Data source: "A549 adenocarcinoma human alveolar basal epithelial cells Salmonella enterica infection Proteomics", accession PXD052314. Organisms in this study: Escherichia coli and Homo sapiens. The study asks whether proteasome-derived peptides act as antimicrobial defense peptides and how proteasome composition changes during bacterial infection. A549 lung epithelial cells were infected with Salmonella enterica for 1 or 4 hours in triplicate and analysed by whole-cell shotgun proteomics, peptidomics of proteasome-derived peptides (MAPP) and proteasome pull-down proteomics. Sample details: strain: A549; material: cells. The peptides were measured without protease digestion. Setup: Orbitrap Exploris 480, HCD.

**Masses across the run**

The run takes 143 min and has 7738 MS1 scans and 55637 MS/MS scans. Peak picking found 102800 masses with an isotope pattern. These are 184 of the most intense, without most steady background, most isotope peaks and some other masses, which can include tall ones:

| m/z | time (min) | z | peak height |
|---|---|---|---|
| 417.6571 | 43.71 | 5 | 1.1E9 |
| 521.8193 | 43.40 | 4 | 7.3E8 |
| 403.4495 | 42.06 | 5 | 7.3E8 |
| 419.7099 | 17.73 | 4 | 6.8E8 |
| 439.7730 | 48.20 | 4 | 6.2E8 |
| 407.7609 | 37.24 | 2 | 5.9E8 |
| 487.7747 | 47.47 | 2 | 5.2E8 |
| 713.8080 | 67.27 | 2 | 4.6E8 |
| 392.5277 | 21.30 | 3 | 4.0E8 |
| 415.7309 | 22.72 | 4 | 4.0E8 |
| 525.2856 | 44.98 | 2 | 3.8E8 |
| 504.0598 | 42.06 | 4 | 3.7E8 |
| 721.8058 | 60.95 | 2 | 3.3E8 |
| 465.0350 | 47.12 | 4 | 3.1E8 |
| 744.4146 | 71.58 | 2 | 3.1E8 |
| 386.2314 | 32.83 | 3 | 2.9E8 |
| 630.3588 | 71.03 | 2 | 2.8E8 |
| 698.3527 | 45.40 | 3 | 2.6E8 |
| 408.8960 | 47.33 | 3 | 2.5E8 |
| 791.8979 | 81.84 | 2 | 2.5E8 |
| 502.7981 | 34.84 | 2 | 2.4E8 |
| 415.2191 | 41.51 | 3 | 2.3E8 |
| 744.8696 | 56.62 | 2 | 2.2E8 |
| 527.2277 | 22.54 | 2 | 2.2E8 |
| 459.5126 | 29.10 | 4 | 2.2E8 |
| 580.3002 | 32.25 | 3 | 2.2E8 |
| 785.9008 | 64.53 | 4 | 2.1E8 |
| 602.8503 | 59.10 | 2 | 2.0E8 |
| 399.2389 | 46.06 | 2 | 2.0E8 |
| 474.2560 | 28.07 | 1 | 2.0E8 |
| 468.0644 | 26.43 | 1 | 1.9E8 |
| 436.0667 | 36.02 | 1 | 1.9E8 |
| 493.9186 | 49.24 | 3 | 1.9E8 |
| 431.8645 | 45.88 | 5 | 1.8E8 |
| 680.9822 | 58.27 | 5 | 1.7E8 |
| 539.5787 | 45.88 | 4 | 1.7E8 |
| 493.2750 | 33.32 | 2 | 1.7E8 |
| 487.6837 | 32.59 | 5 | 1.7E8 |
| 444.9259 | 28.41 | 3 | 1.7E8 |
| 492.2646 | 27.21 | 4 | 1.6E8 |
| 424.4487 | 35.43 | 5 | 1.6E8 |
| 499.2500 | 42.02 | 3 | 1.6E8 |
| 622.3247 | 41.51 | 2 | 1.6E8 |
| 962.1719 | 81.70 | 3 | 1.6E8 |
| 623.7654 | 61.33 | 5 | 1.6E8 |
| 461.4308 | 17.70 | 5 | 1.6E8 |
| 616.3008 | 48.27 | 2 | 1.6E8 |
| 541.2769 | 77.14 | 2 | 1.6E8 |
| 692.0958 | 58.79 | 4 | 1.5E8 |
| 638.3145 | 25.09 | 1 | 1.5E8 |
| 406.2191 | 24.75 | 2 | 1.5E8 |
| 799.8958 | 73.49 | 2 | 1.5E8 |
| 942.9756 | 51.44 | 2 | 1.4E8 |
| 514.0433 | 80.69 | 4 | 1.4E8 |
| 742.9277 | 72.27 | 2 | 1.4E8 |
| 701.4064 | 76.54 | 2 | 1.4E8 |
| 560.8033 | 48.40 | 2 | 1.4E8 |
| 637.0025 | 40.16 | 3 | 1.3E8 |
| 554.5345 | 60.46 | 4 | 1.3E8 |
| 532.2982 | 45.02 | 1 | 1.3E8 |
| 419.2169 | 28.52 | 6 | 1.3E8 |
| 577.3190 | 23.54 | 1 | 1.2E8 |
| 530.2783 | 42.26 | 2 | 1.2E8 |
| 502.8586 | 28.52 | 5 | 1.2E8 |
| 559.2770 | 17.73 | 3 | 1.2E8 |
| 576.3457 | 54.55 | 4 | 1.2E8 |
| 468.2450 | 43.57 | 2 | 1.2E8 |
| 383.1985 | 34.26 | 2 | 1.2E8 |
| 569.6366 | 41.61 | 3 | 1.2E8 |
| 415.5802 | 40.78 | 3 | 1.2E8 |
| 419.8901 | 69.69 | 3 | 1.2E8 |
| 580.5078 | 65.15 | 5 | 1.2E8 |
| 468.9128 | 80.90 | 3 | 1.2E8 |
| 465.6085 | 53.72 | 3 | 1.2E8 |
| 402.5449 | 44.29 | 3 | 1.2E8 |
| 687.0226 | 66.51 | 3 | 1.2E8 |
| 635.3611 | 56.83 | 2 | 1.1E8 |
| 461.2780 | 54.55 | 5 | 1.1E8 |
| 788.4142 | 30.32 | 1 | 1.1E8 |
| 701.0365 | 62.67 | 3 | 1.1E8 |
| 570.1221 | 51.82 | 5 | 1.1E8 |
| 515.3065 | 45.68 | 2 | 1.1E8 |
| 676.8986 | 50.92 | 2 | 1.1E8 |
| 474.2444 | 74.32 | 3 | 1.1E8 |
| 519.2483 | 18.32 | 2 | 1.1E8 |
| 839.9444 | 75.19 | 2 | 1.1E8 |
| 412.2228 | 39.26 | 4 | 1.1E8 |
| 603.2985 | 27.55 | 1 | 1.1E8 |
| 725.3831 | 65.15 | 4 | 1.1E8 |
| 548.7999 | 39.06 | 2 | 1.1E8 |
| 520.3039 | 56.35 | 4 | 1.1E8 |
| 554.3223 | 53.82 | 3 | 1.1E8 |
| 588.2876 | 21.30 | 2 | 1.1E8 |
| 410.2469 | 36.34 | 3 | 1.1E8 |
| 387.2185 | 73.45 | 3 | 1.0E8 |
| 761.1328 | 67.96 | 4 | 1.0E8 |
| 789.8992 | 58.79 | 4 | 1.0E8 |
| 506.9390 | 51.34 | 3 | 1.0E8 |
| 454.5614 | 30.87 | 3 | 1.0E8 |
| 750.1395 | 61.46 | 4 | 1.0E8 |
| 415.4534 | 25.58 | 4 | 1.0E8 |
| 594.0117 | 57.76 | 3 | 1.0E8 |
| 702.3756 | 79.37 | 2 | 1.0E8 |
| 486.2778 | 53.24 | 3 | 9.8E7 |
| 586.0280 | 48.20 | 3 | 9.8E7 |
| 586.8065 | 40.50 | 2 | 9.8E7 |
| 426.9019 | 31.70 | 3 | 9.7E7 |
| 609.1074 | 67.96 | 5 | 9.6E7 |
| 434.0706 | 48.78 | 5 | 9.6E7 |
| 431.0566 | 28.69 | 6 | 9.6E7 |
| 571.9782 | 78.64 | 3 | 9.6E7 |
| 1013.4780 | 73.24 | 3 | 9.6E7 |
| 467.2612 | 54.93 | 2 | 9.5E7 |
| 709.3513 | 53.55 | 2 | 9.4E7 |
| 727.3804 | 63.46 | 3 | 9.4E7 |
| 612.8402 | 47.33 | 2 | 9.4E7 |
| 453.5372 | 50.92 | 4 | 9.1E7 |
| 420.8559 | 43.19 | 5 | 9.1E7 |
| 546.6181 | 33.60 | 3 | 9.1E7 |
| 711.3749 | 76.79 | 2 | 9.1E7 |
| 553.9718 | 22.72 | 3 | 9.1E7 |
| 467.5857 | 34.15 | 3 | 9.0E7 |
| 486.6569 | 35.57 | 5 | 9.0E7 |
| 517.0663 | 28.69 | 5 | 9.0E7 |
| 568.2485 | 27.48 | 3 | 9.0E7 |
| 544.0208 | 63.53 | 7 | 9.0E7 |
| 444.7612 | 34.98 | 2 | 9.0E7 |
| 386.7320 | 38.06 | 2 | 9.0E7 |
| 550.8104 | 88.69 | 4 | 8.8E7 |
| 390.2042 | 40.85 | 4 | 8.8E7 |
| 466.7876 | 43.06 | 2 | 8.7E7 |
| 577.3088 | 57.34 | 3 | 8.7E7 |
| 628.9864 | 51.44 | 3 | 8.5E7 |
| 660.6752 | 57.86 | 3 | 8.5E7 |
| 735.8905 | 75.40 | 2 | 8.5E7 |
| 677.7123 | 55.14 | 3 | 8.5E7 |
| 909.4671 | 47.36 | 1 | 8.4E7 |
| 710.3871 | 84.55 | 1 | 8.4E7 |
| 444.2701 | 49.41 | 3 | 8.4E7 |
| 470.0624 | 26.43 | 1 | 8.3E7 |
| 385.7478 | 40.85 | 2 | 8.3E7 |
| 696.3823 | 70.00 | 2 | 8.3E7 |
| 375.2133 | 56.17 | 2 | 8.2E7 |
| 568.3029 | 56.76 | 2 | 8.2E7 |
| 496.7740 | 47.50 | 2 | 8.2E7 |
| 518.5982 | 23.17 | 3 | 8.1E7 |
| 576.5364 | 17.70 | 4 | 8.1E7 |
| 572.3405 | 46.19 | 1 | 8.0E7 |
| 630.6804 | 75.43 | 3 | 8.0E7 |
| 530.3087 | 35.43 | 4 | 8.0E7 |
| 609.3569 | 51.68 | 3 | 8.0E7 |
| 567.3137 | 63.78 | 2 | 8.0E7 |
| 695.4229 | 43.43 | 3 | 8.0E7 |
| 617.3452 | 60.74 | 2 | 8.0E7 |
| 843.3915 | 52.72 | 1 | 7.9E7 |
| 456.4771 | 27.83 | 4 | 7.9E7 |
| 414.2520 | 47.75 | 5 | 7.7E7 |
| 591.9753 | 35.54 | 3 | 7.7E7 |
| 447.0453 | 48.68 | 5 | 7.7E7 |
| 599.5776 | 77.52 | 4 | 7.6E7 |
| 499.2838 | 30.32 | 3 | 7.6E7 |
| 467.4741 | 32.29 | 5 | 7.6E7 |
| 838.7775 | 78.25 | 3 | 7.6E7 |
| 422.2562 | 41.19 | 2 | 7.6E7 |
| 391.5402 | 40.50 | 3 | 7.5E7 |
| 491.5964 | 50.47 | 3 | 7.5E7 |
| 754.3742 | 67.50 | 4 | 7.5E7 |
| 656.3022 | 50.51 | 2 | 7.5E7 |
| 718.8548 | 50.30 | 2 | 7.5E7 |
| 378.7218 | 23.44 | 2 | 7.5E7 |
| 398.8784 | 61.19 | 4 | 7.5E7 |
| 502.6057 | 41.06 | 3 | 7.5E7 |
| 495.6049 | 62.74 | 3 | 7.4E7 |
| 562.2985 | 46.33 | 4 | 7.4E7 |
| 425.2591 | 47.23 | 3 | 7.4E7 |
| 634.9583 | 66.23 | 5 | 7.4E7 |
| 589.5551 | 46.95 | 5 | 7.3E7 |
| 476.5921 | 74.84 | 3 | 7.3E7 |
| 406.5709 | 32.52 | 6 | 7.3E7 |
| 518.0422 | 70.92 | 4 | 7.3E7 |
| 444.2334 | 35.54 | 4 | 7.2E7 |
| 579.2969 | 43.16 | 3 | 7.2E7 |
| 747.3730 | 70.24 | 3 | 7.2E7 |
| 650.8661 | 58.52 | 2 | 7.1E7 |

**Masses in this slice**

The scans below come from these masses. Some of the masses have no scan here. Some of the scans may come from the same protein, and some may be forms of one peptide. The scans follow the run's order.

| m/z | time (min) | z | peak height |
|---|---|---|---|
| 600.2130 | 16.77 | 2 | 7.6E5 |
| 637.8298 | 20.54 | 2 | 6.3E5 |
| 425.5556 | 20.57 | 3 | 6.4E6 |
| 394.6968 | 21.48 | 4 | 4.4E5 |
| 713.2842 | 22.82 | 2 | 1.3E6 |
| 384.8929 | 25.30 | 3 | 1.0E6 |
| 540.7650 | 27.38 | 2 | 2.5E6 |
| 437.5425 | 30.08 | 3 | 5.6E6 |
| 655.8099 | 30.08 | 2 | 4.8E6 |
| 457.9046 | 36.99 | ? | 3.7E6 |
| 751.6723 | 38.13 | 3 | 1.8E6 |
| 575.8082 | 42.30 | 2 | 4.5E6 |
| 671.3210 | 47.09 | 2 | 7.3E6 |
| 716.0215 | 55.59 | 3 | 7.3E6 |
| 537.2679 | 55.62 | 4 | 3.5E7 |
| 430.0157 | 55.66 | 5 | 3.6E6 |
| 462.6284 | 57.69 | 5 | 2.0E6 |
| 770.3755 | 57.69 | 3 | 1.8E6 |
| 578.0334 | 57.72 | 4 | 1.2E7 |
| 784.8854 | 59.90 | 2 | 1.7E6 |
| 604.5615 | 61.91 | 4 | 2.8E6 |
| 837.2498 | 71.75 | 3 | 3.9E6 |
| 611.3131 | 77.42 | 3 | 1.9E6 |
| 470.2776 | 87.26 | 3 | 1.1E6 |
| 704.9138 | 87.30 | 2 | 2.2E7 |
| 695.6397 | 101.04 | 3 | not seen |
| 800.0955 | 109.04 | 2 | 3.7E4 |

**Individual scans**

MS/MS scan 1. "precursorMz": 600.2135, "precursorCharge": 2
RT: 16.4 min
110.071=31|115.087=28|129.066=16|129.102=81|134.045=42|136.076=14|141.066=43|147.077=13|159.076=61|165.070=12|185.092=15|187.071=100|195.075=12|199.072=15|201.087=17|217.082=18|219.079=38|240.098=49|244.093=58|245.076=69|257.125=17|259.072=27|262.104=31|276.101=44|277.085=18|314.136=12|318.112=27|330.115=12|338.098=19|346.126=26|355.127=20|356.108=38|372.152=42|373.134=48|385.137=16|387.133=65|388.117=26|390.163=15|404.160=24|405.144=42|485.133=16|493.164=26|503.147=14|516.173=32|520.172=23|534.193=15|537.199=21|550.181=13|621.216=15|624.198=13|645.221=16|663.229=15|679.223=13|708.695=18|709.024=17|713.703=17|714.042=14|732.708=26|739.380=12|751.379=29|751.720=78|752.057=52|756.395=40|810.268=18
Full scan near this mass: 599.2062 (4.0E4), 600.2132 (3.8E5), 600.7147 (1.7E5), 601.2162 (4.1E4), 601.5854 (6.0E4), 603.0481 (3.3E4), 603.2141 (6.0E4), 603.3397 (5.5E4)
Candidates:
#1 ADMSEEM(+15.99)QQD (confidence 0.99)
Source protein: Dynein light chain 1, cytoplasmic (DYNLL1, P63167)
What each peak is: 134.05 [y1+] | 159.08 [a2+] | 187.07 [b2+] | 244.09 [y2-H2O+] | 245.08 [y2-NH3+] | 262.10 [y2+] | 318.11 [b3+] | 346.13 [SEE internal] | 372.15 [y3-H2O+] | 373.13 [y3-NH3+] | 387.13 [b4-H2O+] | 390.16 [y3+] | 404.16 [M(+15.99)QQ internal] | 405.14 [b4+] | 493.16 [SEEM(+15.99) internal] | 516.17 [b5-H2O+] | 520.17 [y4-NH3+] | 534.19 [b5+] | 537.20 [y4+] | 645.22 [b6-H2O+] | 663.23 [b6+] | 810.27 [b7+]

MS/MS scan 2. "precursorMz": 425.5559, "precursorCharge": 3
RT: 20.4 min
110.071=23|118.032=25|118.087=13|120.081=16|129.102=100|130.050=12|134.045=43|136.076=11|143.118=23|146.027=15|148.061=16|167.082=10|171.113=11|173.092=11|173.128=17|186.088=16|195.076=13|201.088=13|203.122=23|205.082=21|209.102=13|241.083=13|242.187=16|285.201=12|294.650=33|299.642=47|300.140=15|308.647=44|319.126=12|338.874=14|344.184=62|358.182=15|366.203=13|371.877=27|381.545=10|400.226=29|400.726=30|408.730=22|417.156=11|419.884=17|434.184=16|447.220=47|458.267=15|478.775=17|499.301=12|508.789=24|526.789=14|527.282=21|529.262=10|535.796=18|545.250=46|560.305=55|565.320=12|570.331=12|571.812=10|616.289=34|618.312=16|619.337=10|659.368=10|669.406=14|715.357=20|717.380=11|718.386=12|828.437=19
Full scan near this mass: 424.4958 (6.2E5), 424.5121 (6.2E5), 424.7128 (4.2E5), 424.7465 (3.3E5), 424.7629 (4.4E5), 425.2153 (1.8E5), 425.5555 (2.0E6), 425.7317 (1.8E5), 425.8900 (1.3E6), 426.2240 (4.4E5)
Candidates:
#1 (+42.01)-CDRKAVIKNAD (confidence 0.99)
Source protein: Dynein light chain 1, cytoplasmic (DYNLL1, P63167)
What each peak is: 118.03 [a1+] | 134.05 [y1+] | 143.12 [AV-CO internal] | 146.03 [b1+] | 171.11 [AV internal] | 186.09 [NA internal] | 205.08 [y2+] | 242.19 [IK internal] | 285.20 [RK internal] | 299.64 [b5-H2O++] | 308.65 [b5++] | 319.13 [y3+] | 338.87 [y9+++] | 358.18 [b6++] | 417.16 [b3+] | 419.88 [parent-NH3+++] | 447.22 [y4+] | 478.78 [b8++] | 526.79 [b9-H2O++] | 527.28 [b9-NH3++] | 535.80 [b9++] | 545.25 [b4+] | 560.31 [y5+] | 565.32 [y10++] | 616.29 [b5+] | 659.37 [y6+] | 715.36 [b6+] | 828.44 [b7+]

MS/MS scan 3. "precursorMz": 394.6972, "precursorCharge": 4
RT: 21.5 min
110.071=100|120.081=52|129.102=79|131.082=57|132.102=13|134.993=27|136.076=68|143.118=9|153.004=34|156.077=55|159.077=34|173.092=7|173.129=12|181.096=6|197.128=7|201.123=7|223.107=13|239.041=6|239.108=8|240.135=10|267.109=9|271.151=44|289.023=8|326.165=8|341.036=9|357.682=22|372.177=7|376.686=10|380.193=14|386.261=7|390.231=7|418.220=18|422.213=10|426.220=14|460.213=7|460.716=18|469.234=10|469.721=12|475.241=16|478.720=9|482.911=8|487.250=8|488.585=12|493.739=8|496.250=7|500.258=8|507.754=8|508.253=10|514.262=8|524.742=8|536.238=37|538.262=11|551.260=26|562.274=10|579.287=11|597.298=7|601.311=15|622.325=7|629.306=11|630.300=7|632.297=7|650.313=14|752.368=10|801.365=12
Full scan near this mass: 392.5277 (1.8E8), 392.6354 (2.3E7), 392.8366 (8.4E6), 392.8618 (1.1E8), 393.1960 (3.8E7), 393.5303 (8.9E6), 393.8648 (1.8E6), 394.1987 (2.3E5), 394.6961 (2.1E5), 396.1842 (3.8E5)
Candidates:
#1 RNFGSYVTHETKH (confidence 0.99)
Source protein: Dynein light chain 1, cytoplasmic (DYNLL1, P63167) (or a close relative)
What each peak is: 110.07 [immonium H] | 120.08 [immonium F] | 136.08 [immonium Y] | 156.08 [y1+] | 173.13 [VT-CO internal] | 201.12 [VT internal] | 267.11 [HE internal] | 271.15 [b2+] | 326.17 [y5++] | 376.69 [y6++] | 418.22 [b3+] | 426.22 [y7++] | 475.24 [b4+] | 496.25 [y4-H2O+] | 507.75 [y8++] | 508.25 [y8++ iso1] | 514.26 [y4+] | 562.27 [b5+] | 752.37 [y6+]

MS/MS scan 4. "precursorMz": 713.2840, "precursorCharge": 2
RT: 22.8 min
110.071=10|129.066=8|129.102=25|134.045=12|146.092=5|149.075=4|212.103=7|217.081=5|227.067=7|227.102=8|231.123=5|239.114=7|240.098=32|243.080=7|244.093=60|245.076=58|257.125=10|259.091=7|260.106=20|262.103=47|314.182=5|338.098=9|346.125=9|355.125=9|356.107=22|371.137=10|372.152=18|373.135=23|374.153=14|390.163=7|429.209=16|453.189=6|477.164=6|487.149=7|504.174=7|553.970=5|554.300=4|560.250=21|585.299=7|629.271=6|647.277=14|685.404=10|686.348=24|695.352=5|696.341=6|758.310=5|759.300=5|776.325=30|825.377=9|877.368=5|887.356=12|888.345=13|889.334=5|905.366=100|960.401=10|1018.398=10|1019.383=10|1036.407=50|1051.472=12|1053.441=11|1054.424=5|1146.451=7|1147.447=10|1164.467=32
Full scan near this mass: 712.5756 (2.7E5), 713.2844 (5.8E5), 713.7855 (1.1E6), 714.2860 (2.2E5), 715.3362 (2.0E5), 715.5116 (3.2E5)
Relative to scan 1, this peptide measures about 226.14 Da heavier. Recurring here: scan 1's y1+, y2+ and y3+. Shifted by that mass: that scan's b7+ to 1036.41 (b9+ here).
Candidates:
#1 KNADMSEEMQQD (confidence 0.99)
Source protein: Dynein light chain 1, cytoplasmic (DYNLL1, P63167)
What each peak is: 134.05 [y1+] | 217.08 [SE internal] | 244.09 [y2-H2O+] | 245.08 [y2-NH3+] | 257.13 [QQ internal] | 259.09 [EE internal] | 260.11 [MQ internal] | 262.10 [y2+] | 314.18 [b3+] | 346.13 [SEE internal] | 372.15 [y3-H2O+] | 373.14 [y3-NH3+] | 390.16 [y3+] | 429.21 [b4+] | 453.19 [b8++] | 477.16 [MSEE internal] | 504.17 [y4-NH3+] | 560.25 [b5+] | 629.27 [b6-H2O+] | 647.28 [b6+] | 758.31 [b7-H2O+] | 759.30 [b7-NH3+] | 776.33 [b7+] | 877.37 [a8+] | 887.36 [b8-H2O+] | 888.35 [b8-NH3+] | 905.37 [b8+] | 1018.40 [b9-H2O+] | 1019.38 [b9-NH3+] | 1036.41 [b9+] | 1146.45 [b10-H2O+] | 1147.45 [b10-NH3+] | 1164.47 [b10+]

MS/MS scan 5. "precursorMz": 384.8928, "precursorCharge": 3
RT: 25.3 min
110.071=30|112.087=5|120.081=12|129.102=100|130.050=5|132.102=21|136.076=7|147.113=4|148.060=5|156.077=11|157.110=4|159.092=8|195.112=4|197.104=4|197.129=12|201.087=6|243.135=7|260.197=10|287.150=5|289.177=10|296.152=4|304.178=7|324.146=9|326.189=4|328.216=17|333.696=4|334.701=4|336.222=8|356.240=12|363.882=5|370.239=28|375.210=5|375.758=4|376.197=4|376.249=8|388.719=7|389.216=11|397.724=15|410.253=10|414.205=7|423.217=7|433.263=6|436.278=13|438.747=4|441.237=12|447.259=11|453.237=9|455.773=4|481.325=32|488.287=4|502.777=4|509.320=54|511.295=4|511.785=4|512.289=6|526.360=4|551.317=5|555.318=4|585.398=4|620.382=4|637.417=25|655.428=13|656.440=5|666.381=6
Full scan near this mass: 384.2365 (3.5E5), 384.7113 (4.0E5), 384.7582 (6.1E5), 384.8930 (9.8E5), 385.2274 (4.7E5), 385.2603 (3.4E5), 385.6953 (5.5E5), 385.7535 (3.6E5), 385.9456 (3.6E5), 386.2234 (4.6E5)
Candidates:
#1 FRHPKQVQL (confidence 0.99)
Source protein: tRNA-uridine aminocarboxypropyltransferase 2 (DTWD2, Q8NBA8)
What each peak is: 110.07 [immonium H] | 112.09 [immonium R-NH3] | 120.08 [immonium F] | 132.10 [y1+] | 243.14 [y2-NH3+] | 287.15 [b2-NH3+] | 304.18 [b2+] | 333.70 [b5++] | 388.72 [b6-H2O++] | 389.22 [b6-NH3++] | 397.72 [b6++] | 438.75 [b7-NH3++] | 441.24 [b3+] | 447.26 [b7++] | 502.78 [b8-NH3++] | 511.30 [b8++] | 666.38 [b5+]

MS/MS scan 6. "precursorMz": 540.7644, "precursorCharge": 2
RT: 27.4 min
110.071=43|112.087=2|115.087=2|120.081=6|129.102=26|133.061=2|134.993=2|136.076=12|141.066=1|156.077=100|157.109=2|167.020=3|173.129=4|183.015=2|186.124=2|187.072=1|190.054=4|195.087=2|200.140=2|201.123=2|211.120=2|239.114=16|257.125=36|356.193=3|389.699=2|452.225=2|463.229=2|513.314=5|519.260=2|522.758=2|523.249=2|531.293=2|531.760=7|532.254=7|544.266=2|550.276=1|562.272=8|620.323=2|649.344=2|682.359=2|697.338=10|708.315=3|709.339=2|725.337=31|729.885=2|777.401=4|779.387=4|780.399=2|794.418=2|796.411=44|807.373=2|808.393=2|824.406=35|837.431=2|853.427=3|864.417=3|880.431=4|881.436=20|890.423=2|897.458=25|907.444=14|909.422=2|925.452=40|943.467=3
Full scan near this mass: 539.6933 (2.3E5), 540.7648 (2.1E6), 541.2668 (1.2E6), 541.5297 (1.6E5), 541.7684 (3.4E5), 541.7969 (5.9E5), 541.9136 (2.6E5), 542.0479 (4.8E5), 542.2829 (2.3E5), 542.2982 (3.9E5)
Against scan 3, the neutral mass is about 495.25 Da lighter. Recurring here: scan 3's b5+ and y1+. Shifted by that mass: scan 3's y6+ to 257.13 (y2+ here).
Candidates:
#1 RNFGSYVTH (confidence 0.99)
Source protein: Dynein light chain 1, cytoplasmic (DYNLL1, P63167) (or a close relative)
What each peak is: 110.07 [immonium H] | 112.09 [immonium R-NH3] | 120.08 [immonium F] | 136.08 [immonium Y] | 156.08 [y1+] | 173.13 [VT-CO internal] | 201.12 [VT internal] | 239.11 [y2-H2O+] | 257.13 [y2+] | 356.19 [y3+] | 463.23 [b8++] | 519.26 [y4+] | 531.76 [parent-H2O++] | 532.25 [parent-NH3++] | 544.27 [b5-H2O+] | 562.27 [b5+] | 697.34 [a6+] | 708.32 [b6-NH3+] | 725.34 [b6+] | 796.41 [a7+] | 807.37 [b7-NH3+] | 824.41 [b7+] | 897.46 [a8+] | 907.44 [b8-H2O+] | 925.45 [b8+]

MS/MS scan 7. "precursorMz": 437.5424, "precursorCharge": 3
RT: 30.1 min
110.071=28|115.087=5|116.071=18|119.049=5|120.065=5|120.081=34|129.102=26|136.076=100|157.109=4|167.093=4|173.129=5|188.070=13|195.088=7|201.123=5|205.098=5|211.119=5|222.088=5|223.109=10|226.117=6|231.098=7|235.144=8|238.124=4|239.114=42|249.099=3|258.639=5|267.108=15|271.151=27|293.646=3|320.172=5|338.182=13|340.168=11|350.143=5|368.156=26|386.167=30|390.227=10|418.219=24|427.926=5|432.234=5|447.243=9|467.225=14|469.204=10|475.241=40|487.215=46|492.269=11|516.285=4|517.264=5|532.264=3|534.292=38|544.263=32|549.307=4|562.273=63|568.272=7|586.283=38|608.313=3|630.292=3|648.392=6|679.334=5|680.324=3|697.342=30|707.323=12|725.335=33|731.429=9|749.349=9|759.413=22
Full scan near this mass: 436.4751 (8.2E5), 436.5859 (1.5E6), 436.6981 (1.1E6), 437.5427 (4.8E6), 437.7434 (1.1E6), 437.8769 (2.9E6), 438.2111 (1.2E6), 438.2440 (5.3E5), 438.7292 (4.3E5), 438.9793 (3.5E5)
Against scan 6, this peptide measures about 230.09 Da heavier. The peaks in common include scan 6's b5+ and b6+. Moved by the same mass: scan 6's y1+ to 386.17 (y3+ here), y2+ to 487.22 (y4+ here), y3+ to 586.28 (y5+ here), y4+ to 749.35 (y6+ here).
Candidates:
#1 RNFGSYVTHET (confidence 0.99)
Source protein: Dynein light chain 1, cytoplasmic (DYNLL1, P63167) (or a close relative)
What each peak is: 110.07 [immonium H] | 120.07 [y1+] | 120.08 [immonium F] | 136.08 [immonium Y] | 173.13 [VT-CO internal] | 201.12 [VT internal] | 205.10 [FG internal] | 211.12 [TH-CO internal] | 231.10 [y2-H2O+] | 238.12 [b4++] | 239.11 [TH internal] | 249.10 [HE-H2O internal] | 267.11 [HE internal] | 271.15 [b2+] | 293.65 [y5++] | 320.17 [VTH-H2O internal] | 338.18 [VTH internal] | 368.16 [y3-H2O+] | 386.17 [y3+] | 390.23 [a3+] | 418.22 [b3+] | 447.24 [a4+] | 467.23 [VTHE internal] | 469.20 [y4-H2O+] | 475.24 [b4+] | 487.22 [y4+] | 544.26 [b5-H2O+] | 562.27 [b5+] | 568.27 [y5-H2O+] | 586.28 [y5+] | 697.34 [a6+] | 707.32 [b6-H2O+] | 725.34 [b6+] | 749.35 [y6+]

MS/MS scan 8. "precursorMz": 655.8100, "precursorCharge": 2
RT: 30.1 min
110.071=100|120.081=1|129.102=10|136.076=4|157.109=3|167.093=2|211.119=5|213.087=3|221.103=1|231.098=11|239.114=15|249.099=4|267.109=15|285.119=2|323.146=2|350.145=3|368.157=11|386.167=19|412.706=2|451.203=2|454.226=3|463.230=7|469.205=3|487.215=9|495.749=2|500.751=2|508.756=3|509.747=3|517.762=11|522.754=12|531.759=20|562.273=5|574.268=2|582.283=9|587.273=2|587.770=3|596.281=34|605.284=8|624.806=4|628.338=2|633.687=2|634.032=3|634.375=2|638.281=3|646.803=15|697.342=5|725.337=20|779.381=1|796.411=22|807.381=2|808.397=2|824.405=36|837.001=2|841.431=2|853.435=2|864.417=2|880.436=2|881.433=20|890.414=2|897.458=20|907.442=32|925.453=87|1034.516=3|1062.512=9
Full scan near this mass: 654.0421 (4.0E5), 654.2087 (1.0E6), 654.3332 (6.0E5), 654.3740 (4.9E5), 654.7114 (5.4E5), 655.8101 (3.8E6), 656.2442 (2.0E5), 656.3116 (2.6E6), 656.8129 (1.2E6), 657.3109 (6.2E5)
The same neutral mass as scan 7, in a different charge state and at about the same time. Recurring here: that scan's b5+, b6+, y3+ and y4+.
Candidates:
#1 RNFGSYVTHET (confidence 0.99)
Source protein: Dynein light chain 1, cytoplasmic (DYNLL1, P63167) (or a close relative)
What each peak is: 110.07 [immonium H] | 120.08 [immonium F] | 136.08 [immonium Y] | 211.12 [TH-CO internal] | 221.10 [TH-H2O internal] | 231.10 [y2-H2O+] | 239.11 [TH internal] | 249.10 [HE-H2O internal] | 267.11 [HE internal] | 368.16 [y3-H2O+] | 386.17 [y3+] | 412.71 [b7++] | 454.23 [b8-H2O++] | 463.23 [b8++] | 469.21 [y4-H2O+] | 487.22 [y4+] | 522.75 [b9-H2O++] | 531.76 [b9++] | 562.27 [b5+] | 587.27 [b10-H2O++] | 587.77 [b10-NH3++] | 596.28 [b10++] | 646.80 [parent-H2O++] | 697.34 [a6+] | 725.34 [b6+] | 796.41 [a7+] | 807.38 [b7-NH3+] | 824.41 [b7+] | 897.46 [a8+] | 907.44 [b8-H2O+] | 925.45 [b8+] | 1034.52 [a9+] | 1062.51 [b9+]

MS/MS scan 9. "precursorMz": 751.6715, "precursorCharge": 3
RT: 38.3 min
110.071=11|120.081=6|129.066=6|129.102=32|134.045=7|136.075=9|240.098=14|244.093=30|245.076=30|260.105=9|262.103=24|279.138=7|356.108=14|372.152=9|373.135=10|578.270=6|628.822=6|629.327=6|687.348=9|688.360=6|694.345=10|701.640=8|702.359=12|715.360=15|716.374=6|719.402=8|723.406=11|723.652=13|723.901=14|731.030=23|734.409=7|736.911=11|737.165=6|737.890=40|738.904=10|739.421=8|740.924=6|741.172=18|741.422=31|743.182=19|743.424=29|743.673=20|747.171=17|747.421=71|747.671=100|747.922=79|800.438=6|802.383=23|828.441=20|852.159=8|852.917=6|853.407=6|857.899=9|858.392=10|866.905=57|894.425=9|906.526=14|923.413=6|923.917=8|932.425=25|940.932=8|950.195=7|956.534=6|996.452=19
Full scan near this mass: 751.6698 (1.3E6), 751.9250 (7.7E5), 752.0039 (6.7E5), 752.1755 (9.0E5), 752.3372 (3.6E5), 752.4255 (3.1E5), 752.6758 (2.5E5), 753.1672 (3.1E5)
Compared with scan 2, the neutral mass is about 978.35 Da heavier. Recurring here: scan 2's b6+, b7+ and y1+.
Candidates:
#1 (+42.01)-CDRKAVIKNADMSEEMQQD (confidence 0.95)
Source protein: Dynein light chain 1, cytoplasmic (DYNLL1, P63167)
What each peak is: 134.05 [y1+] | 244.09 [y2-H2O+] | 245.08 [y2-NH3+] | 262.10 [y2+] | 372.15 [y3-H2O+] | 373.14 [y3-NH3+] | 628.82 [b11++] | 629.33 [b11++ iso1] | 694.35 [b12++] | 715.36 [b6+] | 802.38 [b14++] | 828.44 [b7+] | 857.90 [b15-H2O++] | 858.39 [b15-NH3++] | 866.91 [b15++] | 923.41 [b16-H2O++] | 923.92 [b16-NH3++] | 932.43 [b16++] | 956.53 [b8+] | 996.45 [b17++]

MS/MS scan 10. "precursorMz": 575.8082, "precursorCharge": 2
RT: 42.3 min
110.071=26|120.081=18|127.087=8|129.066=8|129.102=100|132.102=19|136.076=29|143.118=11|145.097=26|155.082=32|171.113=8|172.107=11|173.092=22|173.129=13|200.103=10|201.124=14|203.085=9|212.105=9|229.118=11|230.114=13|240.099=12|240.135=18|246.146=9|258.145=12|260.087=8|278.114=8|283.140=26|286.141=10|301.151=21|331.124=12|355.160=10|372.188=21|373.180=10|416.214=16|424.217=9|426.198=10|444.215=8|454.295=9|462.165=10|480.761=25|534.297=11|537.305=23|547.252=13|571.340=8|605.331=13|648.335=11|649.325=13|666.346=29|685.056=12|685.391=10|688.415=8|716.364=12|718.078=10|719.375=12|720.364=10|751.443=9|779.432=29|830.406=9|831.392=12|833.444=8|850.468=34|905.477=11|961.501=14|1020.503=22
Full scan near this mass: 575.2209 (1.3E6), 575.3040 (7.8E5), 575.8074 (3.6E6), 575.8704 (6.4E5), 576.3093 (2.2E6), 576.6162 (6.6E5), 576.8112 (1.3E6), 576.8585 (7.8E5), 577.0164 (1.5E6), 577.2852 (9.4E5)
Candidates:
#1 ATQALEKYNI (confidence 0.99)
Source protein: Dynein light chain 1, cytoplasmic (DYNLL1, P63167)
What each peak is: 132.10 [y1+] | 136.08 [immonium Y] | 145.10 [a2+] | 155.08 [b2-H2O+] | 172.11 [QA-CO internal] | 173.09 [b2+] | 200.10 [QA internal] | 212.11 [TQ-H2O internal] | 229.12 [y2-NH3+] | 230.11 [TQ internal] | 240.14 [EK-H2O internal] | 246.15 [y2+] | 258.15 [EK internal] | 278.11 [YN internal] | 283.14 [b3-H2O+] | 301.15 [b3+] | 355.16 [b4-NH3+] | 372.19 [b4+] | 480.76 [y8-H2O++] | 534.30 [LEKY internal] | 537.31 [y4+] | 648.34 [y5-H2O+] | 649.33 [y5-NH3+] | 666.35 [y5+] | 779.43 [y6+] | 833.44 [y7-NH3+] | 850.47 [y7+] | 905.48 [b8+] | 961.50 [y8-NH3+]

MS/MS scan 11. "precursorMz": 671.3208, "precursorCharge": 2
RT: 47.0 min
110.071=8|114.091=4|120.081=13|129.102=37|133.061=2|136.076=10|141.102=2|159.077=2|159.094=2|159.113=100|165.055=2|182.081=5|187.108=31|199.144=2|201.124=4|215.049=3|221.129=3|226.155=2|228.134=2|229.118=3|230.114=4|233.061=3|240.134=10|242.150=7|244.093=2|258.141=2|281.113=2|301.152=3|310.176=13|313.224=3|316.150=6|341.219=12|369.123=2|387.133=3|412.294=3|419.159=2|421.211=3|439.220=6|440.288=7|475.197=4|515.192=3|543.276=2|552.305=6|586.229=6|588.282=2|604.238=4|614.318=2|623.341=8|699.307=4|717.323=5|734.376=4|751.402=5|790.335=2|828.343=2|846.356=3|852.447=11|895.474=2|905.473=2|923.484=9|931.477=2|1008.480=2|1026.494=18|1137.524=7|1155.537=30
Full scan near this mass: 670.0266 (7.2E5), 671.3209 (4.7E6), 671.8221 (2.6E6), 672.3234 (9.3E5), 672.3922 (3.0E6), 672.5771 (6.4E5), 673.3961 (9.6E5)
Candidates:
#1 SVECATQALEKY (confidence 0.99)
Source protein: Dynein light chain 1, cytoplasmic (DYNLL1, P63167)
What each peak is: 136.08 [immonium Y] | 159.11 [a2+] | 182.08 [y1+] | 187.11 [b2+] | 201.12 [VE-CO internal] | 215.05 [EC-H2O internal] | 229.12 [VE internal] | 230.11 [TQ internal] | 233.06 [EC internal] | 301.15 [ATQ internal] | 310.18 [y2+] | 316.15 [b3+] | 419.16 [b4+] | 421.21 [y3-H2O+] | 439.22 [y3+] | 552.31 [y4+] | 623.34 [y5+] | 734.38 [y6-NH3+] | 751.40 [y6+] | 790.34 [b8+] | 852.45 [y7+] | 905.47 [y8-H2O+] | 923.48 [y8+] | 1008.48 [y9-H2O+] | 1026.49 [y9+] | 1137.52 [y10-H2O+] | 1155.54 [y10+]

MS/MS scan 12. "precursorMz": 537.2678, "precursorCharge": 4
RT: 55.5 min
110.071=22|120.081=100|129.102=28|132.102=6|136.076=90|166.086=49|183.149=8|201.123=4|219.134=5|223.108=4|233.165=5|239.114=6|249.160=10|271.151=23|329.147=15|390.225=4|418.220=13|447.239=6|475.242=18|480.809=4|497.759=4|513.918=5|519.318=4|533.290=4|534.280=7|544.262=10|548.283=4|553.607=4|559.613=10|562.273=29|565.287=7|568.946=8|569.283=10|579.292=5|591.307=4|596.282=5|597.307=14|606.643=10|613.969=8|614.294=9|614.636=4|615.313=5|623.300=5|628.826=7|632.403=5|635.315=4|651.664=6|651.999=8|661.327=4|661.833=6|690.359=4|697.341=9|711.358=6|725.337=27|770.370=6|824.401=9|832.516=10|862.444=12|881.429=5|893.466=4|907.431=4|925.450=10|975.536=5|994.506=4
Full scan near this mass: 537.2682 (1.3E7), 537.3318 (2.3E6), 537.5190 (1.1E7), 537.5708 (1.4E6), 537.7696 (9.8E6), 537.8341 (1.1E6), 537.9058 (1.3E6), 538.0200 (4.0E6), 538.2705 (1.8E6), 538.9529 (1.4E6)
Against scan 3, the neutral mass is about 570.28 Da heavier. Recurring here: scan 3's b2+, b3+, b4+ and b5+. Shifted by that mass, divided by the ion's charge: scan 3's y6++ to 661.83 (y10++ here), y7++ to 711.36 (y11++ here).
Candidates:
#1 RNFGSYVTHETKHFIYF (confidence 0.99)
Source protein: Dynein light chain 1, cytoplasmic (DYNLL1, P63167) (or a close relative)
What each peak is: 110.07 [immonium H] | 120.08 [immonium F] | 136.08 [immonium Y] | 166.09 [y1+] | 201.12 [VT internal] | 239.11 [TH internal] | 271.15 [b2+] | 329.15 [y2+] | 390.23 [a3+] | 418.22 [b3+] | 475.24 [b4+] | 534.28 [a5+] | 544.26 [b5-H2O+] | 562.27 [b5+] | 568.95 [b14+++] | 569.28 [b14+++ iso1] | 596.28 [b10++] | 606.64 [b15+++] | 661.83 [y10++] | 697.34 [a6+] | 711.36 [y11++] | 725.34 [b6+] | 770.37 [b13-H2O++] | 824.40 [b7+] | 907.43 [b8-H2O+] | 925.45 [b8+]

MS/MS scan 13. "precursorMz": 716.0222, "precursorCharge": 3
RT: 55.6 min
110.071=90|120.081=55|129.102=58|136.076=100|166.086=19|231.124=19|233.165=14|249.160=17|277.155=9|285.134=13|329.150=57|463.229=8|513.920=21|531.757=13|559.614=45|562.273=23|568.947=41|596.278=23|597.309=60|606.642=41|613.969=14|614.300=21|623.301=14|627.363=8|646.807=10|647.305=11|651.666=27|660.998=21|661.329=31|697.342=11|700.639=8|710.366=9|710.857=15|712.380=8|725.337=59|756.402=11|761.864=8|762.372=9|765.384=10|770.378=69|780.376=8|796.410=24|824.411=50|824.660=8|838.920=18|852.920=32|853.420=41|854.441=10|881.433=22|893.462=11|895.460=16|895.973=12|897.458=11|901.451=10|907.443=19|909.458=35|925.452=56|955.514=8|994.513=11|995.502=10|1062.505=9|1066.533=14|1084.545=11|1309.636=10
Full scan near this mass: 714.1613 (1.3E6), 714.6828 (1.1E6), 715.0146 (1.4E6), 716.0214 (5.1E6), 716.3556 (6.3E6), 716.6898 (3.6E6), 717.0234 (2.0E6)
The same neutral mass as scan 12, in a different charge state and at about the same time. Shared peaks include scan 12's b5+, b6+, b7+, b8+, b10++, y1+ and y2+.
Candidates:
#1 RNFGSYVTHETKHFIYF (confidence 0.99)
Source protein: Dynein light chain 1, cytoplasmic (DYNLL1, P63167) (or a close relative)
What each peak is: 110.07 [immonium H] | 120.08 [immonium F] | 136.08 [immonium Y] | 166.09 [y1+] | 249.16 [IY-CO internal] | 277.16 [IY internal] | 285.13 [HF internal] | 329.15 [y2+] | 463.23 [b8++] | 531.76 [b9++] | 562.27 [b5+] | 596.28 [b10++] | 646.81 [b11++] | 647.31 [b11++ iso1] | 697.34 [a6+] | 710.86 [b12++] | 725.34 [b6+] | 770.38 [b13-H2O++] | 796.41 [a7+] | 824.41 [b7+] | 852.92 [b14++] | 853.42 [b14++ iso1] | 854.44 [y6+] | 897.46 [a8+] | 907.44 [b8-H2O+] | 909.46 [b15++] | 925.45 [b8+] | 955.51 [y7+] | 1062.51 [b9+] | 1066.53 [y8-H2O+] | 1084.55 [y8+]

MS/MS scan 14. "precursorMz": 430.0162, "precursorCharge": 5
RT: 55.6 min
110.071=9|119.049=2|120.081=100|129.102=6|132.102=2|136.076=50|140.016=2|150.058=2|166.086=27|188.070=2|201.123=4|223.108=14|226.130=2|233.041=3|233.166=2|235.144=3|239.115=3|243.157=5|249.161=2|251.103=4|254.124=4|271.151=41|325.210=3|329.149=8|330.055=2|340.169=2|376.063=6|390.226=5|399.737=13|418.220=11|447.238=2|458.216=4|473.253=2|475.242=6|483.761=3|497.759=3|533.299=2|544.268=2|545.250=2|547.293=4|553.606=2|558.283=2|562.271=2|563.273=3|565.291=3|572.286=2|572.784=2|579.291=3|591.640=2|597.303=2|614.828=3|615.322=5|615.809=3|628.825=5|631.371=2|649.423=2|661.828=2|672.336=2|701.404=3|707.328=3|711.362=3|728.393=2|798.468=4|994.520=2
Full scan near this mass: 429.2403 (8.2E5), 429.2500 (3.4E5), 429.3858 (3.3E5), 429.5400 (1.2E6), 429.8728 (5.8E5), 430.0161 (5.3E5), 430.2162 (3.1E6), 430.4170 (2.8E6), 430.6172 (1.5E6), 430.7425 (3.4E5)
The same neutral mass as scan 13, at another charge and at about the same time. Shared peaks include that scan's b5+, y1+ and y2+.
Candidates:
#1 RNFGSYVTHETKHFIYF (confidence 0.99)
Source protein: Dynein light chain 1, cytoplasmic (DYNLL1, P63167) (or a close relative)
What each peak is: 110.07 [immonium H] | 120.08 [immonium F] | 136.08 [immonium Y] | 166.09 [y1+] | 201.12 [VT internal] | 223.11 [SY-CO internal] | 239.12 [TH internal] | 243.16 [a2+] | 251.10 [SY internal] | 254.12 [b2-NH3+] | 271.15 [b2+] | 329.15 [y2+] | 390.23 [a3+] | 418.22 [b3+] | 458.22 [b4-NH3+] | 475.24 [b4+] | 544.27 [b5-H2O+] | 545.25 [b5-NH3+] | 562.27 [b5+] | 661.83 [y10++] | 707.33 [b6-H2O+] | 711.36 [y11++]

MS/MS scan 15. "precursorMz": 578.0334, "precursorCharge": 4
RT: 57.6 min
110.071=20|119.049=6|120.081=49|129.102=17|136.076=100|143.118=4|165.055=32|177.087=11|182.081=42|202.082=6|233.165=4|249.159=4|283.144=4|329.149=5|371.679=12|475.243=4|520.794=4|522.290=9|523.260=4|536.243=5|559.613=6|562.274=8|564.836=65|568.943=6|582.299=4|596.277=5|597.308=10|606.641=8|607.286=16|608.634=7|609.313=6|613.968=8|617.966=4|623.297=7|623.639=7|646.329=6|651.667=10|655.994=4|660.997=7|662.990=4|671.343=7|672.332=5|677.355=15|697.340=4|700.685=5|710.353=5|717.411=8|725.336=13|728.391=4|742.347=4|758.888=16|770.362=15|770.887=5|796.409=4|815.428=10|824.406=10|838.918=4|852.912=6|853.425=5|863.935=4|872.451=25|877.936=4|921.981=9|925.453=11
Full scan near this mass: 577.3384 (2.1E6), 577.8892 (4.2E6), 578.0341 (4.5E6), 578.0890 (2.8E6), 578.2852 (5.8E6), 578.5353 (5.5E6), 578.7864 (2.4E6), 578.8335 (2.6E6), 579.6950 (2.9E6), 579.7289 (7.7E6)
Relative to scan 13, the neutral mass is about 163.06 Da heavier. The peaks in common include that scan's b5+, b6+, b7+, b8+, b10++ and b14++. Moved by the same mass: that scan's y1+ to 329.15 (y2+ here).
Candidates:
#1 RNFGSYVTHETKHFIYFY (confidence 0.99)
Source protein: Dynein light chain 1, cytoplasmic (DYNLL1, P63167) (or a close relative)
What each peak is: 110.07 [immonium H] | 120.08 [immonium F] | 136.08 [immonium Y] | 182.08 [y1+] | 329.15 [y2+] | 475.24 [b4+] | 562.27 [b5+] | 568.94 [b14+++] | 596.28 [b10++] | 606.64 [b15+++] | 661.00 [b16+++] | 697.34 [a6+] | 725.34 [b6+] | 796.41 [a7+] | 824.41 [b7+] | 852.91 [b14++] | 925.45 [b8+]

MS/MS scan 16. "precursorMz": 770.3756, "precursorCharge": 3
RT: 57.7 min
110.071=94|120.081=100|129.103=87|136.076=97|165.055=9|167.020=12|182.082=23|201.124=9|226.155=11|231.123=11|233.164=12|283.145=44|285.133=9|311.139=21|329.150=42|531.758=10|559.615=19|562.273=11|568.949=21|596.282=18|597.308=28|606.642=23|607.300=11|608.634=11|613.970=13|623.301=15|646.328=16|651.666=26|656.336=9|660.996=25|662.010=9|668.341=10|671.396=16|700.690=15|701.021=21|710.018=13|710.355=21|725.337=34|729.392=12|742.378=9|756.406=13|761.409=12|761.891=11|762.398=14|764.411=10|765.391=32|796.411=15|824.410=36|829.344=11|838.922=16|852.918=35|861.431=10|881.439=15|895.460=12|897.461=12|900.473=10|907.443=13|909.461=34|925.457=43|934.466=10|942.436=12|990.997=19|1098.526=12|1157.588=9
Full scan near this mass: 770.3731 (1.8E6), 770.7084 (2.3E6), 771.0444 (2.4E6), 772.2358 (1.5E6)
The same neutral mass as scan 15, at another charge and at about the same time. Shared peaks include scan 15's b5+, b6+, b7+, b8+, b10++, b14++, y1+ and y2+.
Candidates:
#1 RNFGSYVTHETKHFIYFY (confidence 0.99)
Source protein: Dynein light chain 1, cytoplasmic (DYNLL1, P63167) (or a close relative)
What each peak is: 110.07 [immonium H] | 120.08 [immonium F] | 136.08 [immonium Y] | 182.08 [y1+] | 201.12 [VT internal] | 285.13 [HF internal] | 311.14 [y2-H2O+] | 329.15 [y2+] | 531.76 [b9++] | 562.27 [b5+] | 596.28 [b10++] | 725.34 [b6+] | 796.41 [a7+] | 824.41 [b7+] | 852.92 [b14++] | 897.46 [a8+] | 907.44 [b8-H2O+] | 909.46 [b15++] | 925.46 [b8+] | 991.00 [b16++]

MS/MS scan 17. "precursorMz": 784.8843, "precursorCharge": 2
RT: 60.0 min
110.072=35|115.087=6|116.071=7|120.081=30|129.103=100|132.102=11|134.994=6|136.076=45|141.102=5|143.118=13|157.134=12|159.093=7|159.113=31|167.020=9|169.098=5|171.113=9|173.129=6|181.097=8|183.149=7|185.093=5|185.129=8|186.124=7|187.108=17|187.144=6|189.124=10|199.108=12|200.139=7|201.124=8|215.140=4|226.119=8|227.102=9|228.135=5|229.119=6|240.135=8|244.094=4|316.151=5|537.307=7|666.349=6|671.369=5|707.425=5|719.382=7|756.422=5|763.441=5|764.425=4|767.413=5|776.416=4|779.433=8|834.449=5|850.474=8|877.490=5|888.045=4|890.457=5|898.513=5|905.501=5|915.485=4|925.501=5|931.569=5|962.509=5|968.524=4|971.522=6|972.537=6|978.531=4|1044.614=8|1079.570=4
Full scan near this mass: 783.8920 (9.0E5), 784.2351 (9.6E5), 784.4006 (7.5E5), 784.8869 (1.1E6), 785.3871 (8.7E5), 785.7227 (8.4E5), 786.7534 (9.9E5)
Compared with scan 11, the neutral mass is about 227.13 Da heavier. Shared peaks include scan 11's b2+ and b3+. Moved by the same mass: that scan's y2+ to 537.31 (y4+ here), y3+ to 666.35 (y5+ here), y4+ to 779.43 (y6+ here), y5+ to 850.47 (y7+ here), y6+ to 978.53 (y8+ here).
Candidates:
#1 SVECATQALEKYNI (confidence 0.99)
Source protein: Dynein light chain 1, cytoplasmic (DYNLL1, P63167)
What each peak is: 132.10 [y1+] | 136.08 [immonium Y] | 159.11 [a2+] | 169.10 [b2-H2O+] | 187.11 [b2+] | 228.14 [y2-H2O+] | 229.12 [y2-NH3+] | 316.15 [b3+] | 537.31 [y4+] | 666.35 [y5+] | 779.43 [y6+] | 850.47 [y7+] | 978.53 [y8+] | 1079.57 [y9+]

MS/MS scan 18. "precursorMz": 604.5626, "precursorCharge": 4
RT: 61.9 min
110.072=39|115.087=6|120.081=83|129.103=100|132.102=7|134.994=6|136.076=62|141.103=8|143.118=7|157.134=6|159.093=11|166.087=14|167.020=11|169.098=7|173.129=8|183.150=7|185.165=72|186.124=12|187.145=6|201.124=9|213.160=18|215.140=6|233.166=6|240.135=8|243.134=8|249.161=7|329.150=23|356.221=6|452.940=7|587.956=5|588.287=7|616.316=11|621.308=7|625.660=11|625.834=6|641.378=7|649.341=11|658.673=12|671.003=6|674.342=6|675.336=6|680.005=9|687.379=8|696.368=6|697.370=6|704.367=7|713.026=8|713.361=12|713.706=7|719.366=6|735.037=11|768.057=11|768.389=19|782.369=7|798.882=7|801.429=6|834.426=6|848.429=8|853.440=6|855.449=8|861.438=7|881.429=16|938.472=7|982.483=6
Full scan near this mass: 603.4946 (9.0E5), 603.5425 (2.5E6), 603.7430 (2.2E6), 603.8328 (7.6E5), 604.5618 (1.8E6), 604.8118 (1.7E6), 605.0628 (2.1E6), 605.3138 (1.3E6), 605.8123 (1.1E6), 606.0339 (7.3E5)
Relative to scan 12, the neutral mass is about 269.18 Da heavier. The peaks in common include that scan's y1+ and y2+. Shifted by that mass, divided by the ion's charge: scan 12's b14+++ to 658.67 (b17+++ here), b15+++ to 696.37 (b18+++ here).
Candidates:
#1 IVGRNFGSYVTHETKHFIYF (confidence 0.80)
Source protein: Dynein light chain 1, cytoplasmic (DYNLL1, P63167) (or a close relative), if the peptide is right
What each peak is: 110.07 [immonium H] | 120.08 [immonium F] | 136.08 [immonium Y] | 166.09 [y1+] | 173.13 [VT-CO internal] | 185.17 [a2+] | 201.12 [VT internal] | 213.16 [b2+] | 329.15 [y2+] | 658.67 [b17+++] | 696.37 [b18+++] | 735.04 [y18+++] | 768.06 [y19+++] | 768.39 [y19+++ iso1] | 938.47 [y15++]

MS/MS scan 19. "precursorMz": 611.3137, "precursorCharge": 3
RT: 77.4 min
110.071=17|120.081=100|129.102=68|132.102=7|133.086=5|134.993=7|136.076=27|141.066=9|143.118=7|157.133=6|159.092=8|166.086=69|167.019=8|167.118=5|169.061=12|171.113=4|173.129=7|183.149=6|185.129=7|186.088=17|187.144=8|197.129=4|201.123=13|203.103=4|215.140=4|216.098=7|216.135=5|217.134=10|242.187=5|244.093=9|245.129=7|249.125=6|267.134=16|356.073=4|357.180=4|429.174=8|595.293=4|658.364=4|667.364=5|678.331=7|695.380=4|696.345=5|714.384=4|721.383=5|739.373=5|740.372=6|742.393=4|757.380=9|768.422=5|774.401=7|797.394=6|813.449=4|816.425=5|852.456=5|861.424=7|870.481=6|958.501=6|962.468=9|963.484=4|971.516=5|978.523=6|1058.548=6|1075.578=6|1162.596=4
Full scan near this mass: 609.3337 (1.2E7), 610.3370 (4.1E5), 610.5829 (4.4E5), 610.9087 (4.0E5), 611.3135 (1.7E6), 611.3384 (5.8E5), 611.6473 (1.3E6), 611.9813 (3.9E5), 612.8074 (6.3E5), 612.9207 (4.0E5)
Candidates:
#1 ANNELKSLTSKFMTTF (confidence 0.99)
Source protein: Leucine-rich repeat-containing protein 20 (LRRC20, Q8TCA0)
What each peak is: 120.08 [immonium F] | 166.09 [y1+] | 169.06 [b2-NH3+] | 173.13 [SL-CO internal] | 186.09 [b2+] | 187.14 [LT-CO internal] | 197.13 [LT-H2O internal] | 201.12 [SL internal] | 203.10 [TT internal] | 215.14 [LT internal] | 216.10 [NE-CO internal] | 216.14 [KS internal] | 242.19 [LK internal] | 244.09 [NE internal] | 249.13 [y2-H2O+] | 267.13 [y2+] | 357.18 [NEL internal] | 429.17 [b4+] | 658.36 [b12-H2O++] | 667.36 [b12++] | 739.37 [b7-H2O+] | 757.38 [b7+] | 852.46 [b8-H2O+] | 861.42 [y7+] | 870.48 [b8+] | 962.47 [y8+] | 971.52 [b9+] | 1058.55 [b10+] | 1162.60 [y10+]

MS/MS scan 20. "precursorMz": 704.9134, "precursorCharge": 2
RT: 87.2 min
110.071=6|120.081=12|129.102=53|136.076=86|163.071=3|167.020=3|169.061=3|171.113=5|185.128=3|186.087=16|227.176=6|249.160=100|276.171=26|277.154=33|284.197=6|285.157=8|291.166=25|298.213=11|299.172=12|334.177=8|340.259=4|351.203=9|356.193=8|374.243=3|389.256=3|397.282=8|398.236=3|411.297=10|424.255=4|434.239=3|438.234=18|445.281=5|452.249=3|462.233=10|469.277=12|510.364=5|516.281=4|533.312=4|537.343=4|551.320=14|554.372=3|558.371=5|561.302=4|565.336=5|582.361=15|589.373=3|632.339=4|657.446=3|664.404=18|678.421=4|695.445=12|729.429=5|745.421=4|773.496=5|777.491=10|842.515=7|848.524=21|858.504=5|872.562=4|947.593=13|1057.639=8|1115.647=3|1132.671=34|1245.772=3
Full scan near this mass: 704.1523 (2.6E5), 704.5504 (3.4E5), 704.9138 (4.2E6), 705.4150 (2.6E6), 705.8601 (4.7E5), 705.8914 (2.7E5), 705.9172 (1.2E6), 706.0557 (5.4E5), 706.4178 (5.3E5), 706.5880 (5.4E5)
Candidates:
#1 YLGQVAILLFKSG (confidence 0.99)
Source protein: Dynein light chain 1, cytoplasmic (DYNLL1, P63167) (or a close relative)
What each peak is: 120.08 [immonium F] | 136.08 [immonium Y] | 163.07 [y2+] | 171.11 [LG internal] | 185.13 [AI internal] | 186.09 [GQ internal] | 227.18 [IL internal] | 249.16 [a2+] | 276.17 [FK internal] | 277.15 [b2+] | 284.20 [VAI internal] | 285.16 [GQV internal] | 291.17 [y3+] | 298.21 [AIL internal] | 299.17 [LGQ internal] | 334.18 [b3+] | 340.26 [ILL internal] | 356.19 [GQVA internal] | 374.24 [LLF internal] | 389.26 [LFK internal] | 397.28 [VAIL internal] | 411.30 [AILL internal] | 434.24 [a4+] | 438.23 [y4+] | 462.23 [b4+] | 533.31 [y5-H2O+] | 551.32 [y5+] | 561.30 [b5+] | 632.34 [b6+] | 664.40 [y6+] | 745.42 [b7+] | 777.49 [y7+] | 848.52 [y8+] | 858.50 [b8+] | 947.59 [y9+] | 1057.64 [y10-H2O+] | 1115.65 [y11-NH3+] | 1132.67 [y11+] | 1245.77 [y12+]

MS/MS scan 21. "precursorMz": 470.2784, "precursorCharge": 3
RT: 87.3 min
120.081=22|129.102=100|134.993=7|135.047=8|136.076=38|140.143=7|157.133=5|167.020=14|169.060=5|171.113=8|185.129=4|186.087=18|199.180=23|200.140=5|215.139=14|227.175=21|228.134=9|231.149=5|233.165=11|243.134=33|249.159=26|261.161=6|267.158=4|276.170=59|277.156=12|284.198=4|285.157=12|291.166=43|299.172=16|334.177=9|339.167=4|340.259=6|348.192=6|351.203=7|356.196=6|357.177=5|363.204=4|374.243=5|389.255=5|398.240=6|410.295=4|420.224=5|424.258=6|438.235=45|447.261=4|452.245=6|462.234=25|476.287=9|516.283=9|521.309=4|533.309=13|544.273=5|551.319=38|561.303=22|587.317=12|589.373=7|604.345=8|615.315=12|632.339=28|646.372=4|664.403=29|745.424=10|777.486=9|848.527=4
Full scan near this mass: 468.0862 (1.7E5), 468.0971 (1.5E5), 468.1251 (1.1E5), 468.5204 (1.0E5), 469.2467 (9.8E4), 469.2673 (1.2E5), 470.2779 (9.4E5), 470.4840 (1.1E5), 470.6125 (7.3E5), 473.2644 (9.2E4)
The same neutral mass as scan 20, in a different charge state and at about the same time. Shared peaks include scan 20's b6+, b7+, y3+, y4+, y5+, y6+, y7+ and y8+.
Candidates:
#1 YLGQVAILLFKSG (confidence 0.99)
Source protein: Dynein light chain 1, cytoplasmic (DYNLL1, P63167) (or a close relative)
What each peak is: 120.08 [immonium F] | 136.08 [immonium Y] | 157.13 [AI-CO internal] | 171.11 [LG internal] | 185.13 [AI internal] | 186.09 [GQ internal] | 199.18 [IL-CO internal] | 200.14 [QV-CO internal] | 227.18 [IL internal] | 228.13 [QV internal] | 233.17 [LF-CO internal] | 249.16 [a2+] | 261.16 [LF internal] | 267.16 [y5-H2O++] | 276.17 [FK internal] | 277.16 [b2+] | 284.20 [VAI internal] | 285.16 [GQV internal] | 291.17 [y3+] | 299.17 [LGQ internal] | 334.18 [b3+] | 340.26 [ILL internal] | 356.20 [GQVA internal] | 363.20 [FKS internal] | 374.24 [LLF internal] | 389.26 [LFK internal] | 398.24 [LGQV internal] | 420.22 [y4-H2O+] | 438.24 [y4+] | 462.23 [b4+] | 476.29 [LFKS internal] | 533.31 [y5-H2O+] | 544.27 [b5-NH3+] | 551.32 [y5+] | 561.30 [b5+] | 604.35 [a6+] | 615.32 [b6-NH3+] | 632.34 [b6+] | 664.40 [y6+] | 745.42 [b7+] | 777.49 [y7+] | 848.53 [y8+]

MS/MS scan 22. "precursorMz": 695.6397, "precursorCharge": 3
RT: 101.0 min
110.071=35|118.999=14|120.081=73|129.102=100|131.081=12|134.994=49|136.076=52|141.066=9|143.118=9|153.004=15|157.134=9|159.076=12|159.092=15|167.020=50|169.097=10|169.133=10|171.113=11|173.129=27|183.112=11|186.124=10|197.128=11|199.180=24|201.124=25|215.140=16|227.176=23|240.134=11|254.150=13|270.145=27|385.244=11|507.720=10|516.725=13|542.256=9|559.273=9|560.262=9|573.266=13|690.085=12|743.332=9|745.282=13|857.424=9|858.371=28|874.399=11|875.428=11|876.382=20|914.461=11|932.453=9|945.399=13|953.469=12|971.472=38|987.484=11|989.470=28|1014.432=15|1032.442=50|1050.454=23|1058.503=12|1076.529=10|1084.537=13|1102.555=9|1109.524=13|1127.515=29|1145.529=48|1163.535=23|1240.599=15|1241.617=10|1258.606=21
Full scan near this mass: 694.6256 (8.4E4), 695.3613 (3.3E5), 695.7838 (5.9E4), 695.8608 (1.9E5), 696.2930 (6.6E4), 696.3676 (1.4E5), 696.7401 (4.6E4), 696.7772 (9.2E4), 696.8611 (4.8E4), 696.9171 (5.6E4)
Candidates:
#1 GTWGPSGSSQSLYEICVCPD-(-0.98) (confidence 0.45)
Source protein: Gamma-sarcoglycan (SGCG, Q13326), if the peptide is right
What each peak is: 131.08 [a2+] | 136.08 [immonium Y] | 141.07 [b2-H2O+] | 159.08 [b2+] | 159.09 [immonium W] | 945.40 [b10+] | 1014.43 [b11-H2O+] | 1032.44 [b11+] | 1127.52 [b12-H2O+] | 1145.53 [b12+]

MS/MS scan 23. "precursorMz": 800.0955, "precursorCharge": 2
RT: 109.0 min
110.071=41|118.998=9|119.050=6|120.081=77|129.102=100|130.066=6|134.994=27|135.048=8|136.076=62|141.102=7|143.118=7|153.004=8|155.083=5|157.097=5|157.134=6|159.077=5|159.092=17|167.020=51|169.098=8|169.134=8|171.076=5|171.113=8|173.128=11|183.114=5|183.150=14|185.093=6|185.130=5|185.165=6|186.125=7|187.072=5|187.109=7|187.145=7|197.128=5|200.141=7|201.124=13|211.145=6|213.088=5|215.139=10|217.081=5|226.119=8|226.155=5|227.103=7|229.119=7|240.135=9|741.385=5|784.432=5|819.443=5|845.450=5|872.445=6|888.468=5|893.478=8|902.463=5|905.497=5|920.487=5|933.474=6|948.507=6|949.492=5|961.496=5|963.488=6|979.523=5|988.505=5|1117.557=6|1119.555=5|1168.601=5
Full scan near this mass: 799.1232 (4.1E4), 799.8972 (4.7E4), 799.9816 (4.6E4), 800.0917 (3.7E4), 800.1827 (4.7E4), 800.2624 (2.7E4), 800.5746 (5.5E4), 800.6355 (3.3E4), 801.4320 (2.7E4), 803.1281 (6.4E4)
Candidates: unidentified

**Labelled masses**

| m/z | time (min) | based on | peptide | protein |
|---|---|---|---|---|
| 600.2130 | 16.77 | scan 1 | ADMSEEM(+15.99)QQD | DYNLL1 |
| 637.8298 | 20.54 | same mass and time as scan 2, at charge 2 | (+42.01)-CDRKAVIKNAD | DYNLL1 |
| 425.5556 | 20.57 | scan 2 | (+42.01)-CDRKAVIKNAD | DYNLL1 |
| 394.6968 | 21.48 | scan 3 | RNFGSYVTHETKH | DYNLL1 (or a close relative) |
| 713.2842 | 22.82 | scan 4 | KNADMSEEMQQD | DYNLL1 |
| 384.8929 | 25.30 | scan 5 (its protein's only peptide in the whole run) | FRHPKQVQL | DTWD2 (rests on one peptide) |
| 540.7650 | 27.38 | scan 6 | RNFGSYVTH | DYNLL1 (or a close relative) |
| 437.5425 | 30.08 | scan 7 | RNFGSYVTHET | DYNLL1 (or a close relative) |
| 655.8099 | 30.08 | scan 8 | RNFGSYVTHET | DYNLL1 (or a close relative) |
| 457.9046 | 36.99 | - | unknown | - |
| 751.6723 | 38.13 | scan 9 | (+42.01)-CDRKAVIKNADMSEEMQQD | DYNLL1 |
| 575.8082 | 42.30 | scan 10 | ATQALEKYNI | DYNLL1 |
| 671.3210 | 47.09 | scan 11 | SVECATQALEKY | DYNLL1 |
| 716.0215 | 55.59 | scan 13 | RNFGSYVTHETKHFIYF | DYNLL1 (or a close relative) |
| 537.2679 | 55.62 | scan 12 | RNFGSYVTHETKHFIYF | DYNLL1 (or a close relative) |
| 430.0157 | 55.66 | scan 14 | RNFGSYVTHETKHFIYF | DYNLL1 (or a close relative) |
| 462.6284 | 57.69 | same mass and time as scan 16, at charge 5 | RNFGSYVTHETKHFIYFY | DYNLL1 (or a close relative) |
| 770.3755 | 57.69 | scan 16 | RNFGSYVTHETKHFIYFY | DYNLL1 (or a close relative) |
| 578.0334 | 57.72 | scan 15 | RNFGSYVTHETKHFIYFY | DYNLL1 (or a close relative) |
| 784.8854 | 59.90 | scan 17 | SVECATQALEKYNI | DYNLL1 |
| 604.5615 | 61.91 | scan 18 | IVGRNFGSYVTHETKHFIYF (uncertain) | DYNLL1 (or a close relative), if the peptide is right |
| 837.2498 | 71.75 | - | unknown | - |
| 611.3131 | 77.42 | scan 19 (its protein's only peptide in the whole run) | ANNELKSLTSKFMTTF | LRRC20 (rests on one peptide) |
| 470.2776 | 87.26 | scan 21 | YLGQVAILLFKSG | DYNLL1 (or a close relative) |
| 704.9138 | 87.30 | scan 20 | YLGQVAILLFKSG | DYNLL1 (or a close relative) |
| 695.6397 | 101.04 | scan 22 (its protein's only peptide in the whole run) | GTWGPSGSSQSLYEICVCPD-(-0.98) (only a guess) | SGCG, if the peptide is right (rests on one peptide) |
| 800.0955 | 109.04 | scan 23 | unknown | - |

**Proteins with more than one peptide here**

- Scans 1, 2, 3, 4, 6, 7, 8, 9, 10, 11, 12, 13, 14, 15, 16, 17, 20 and 21: 13 peptides of Dynein light chain 1, cytoplasmic (DYNLL1, P63167). These scans cover residues 2-34 and 60-89 of its 89 residues. 6 of the peptides could also come from a close relative. Scan 18 may belong here too.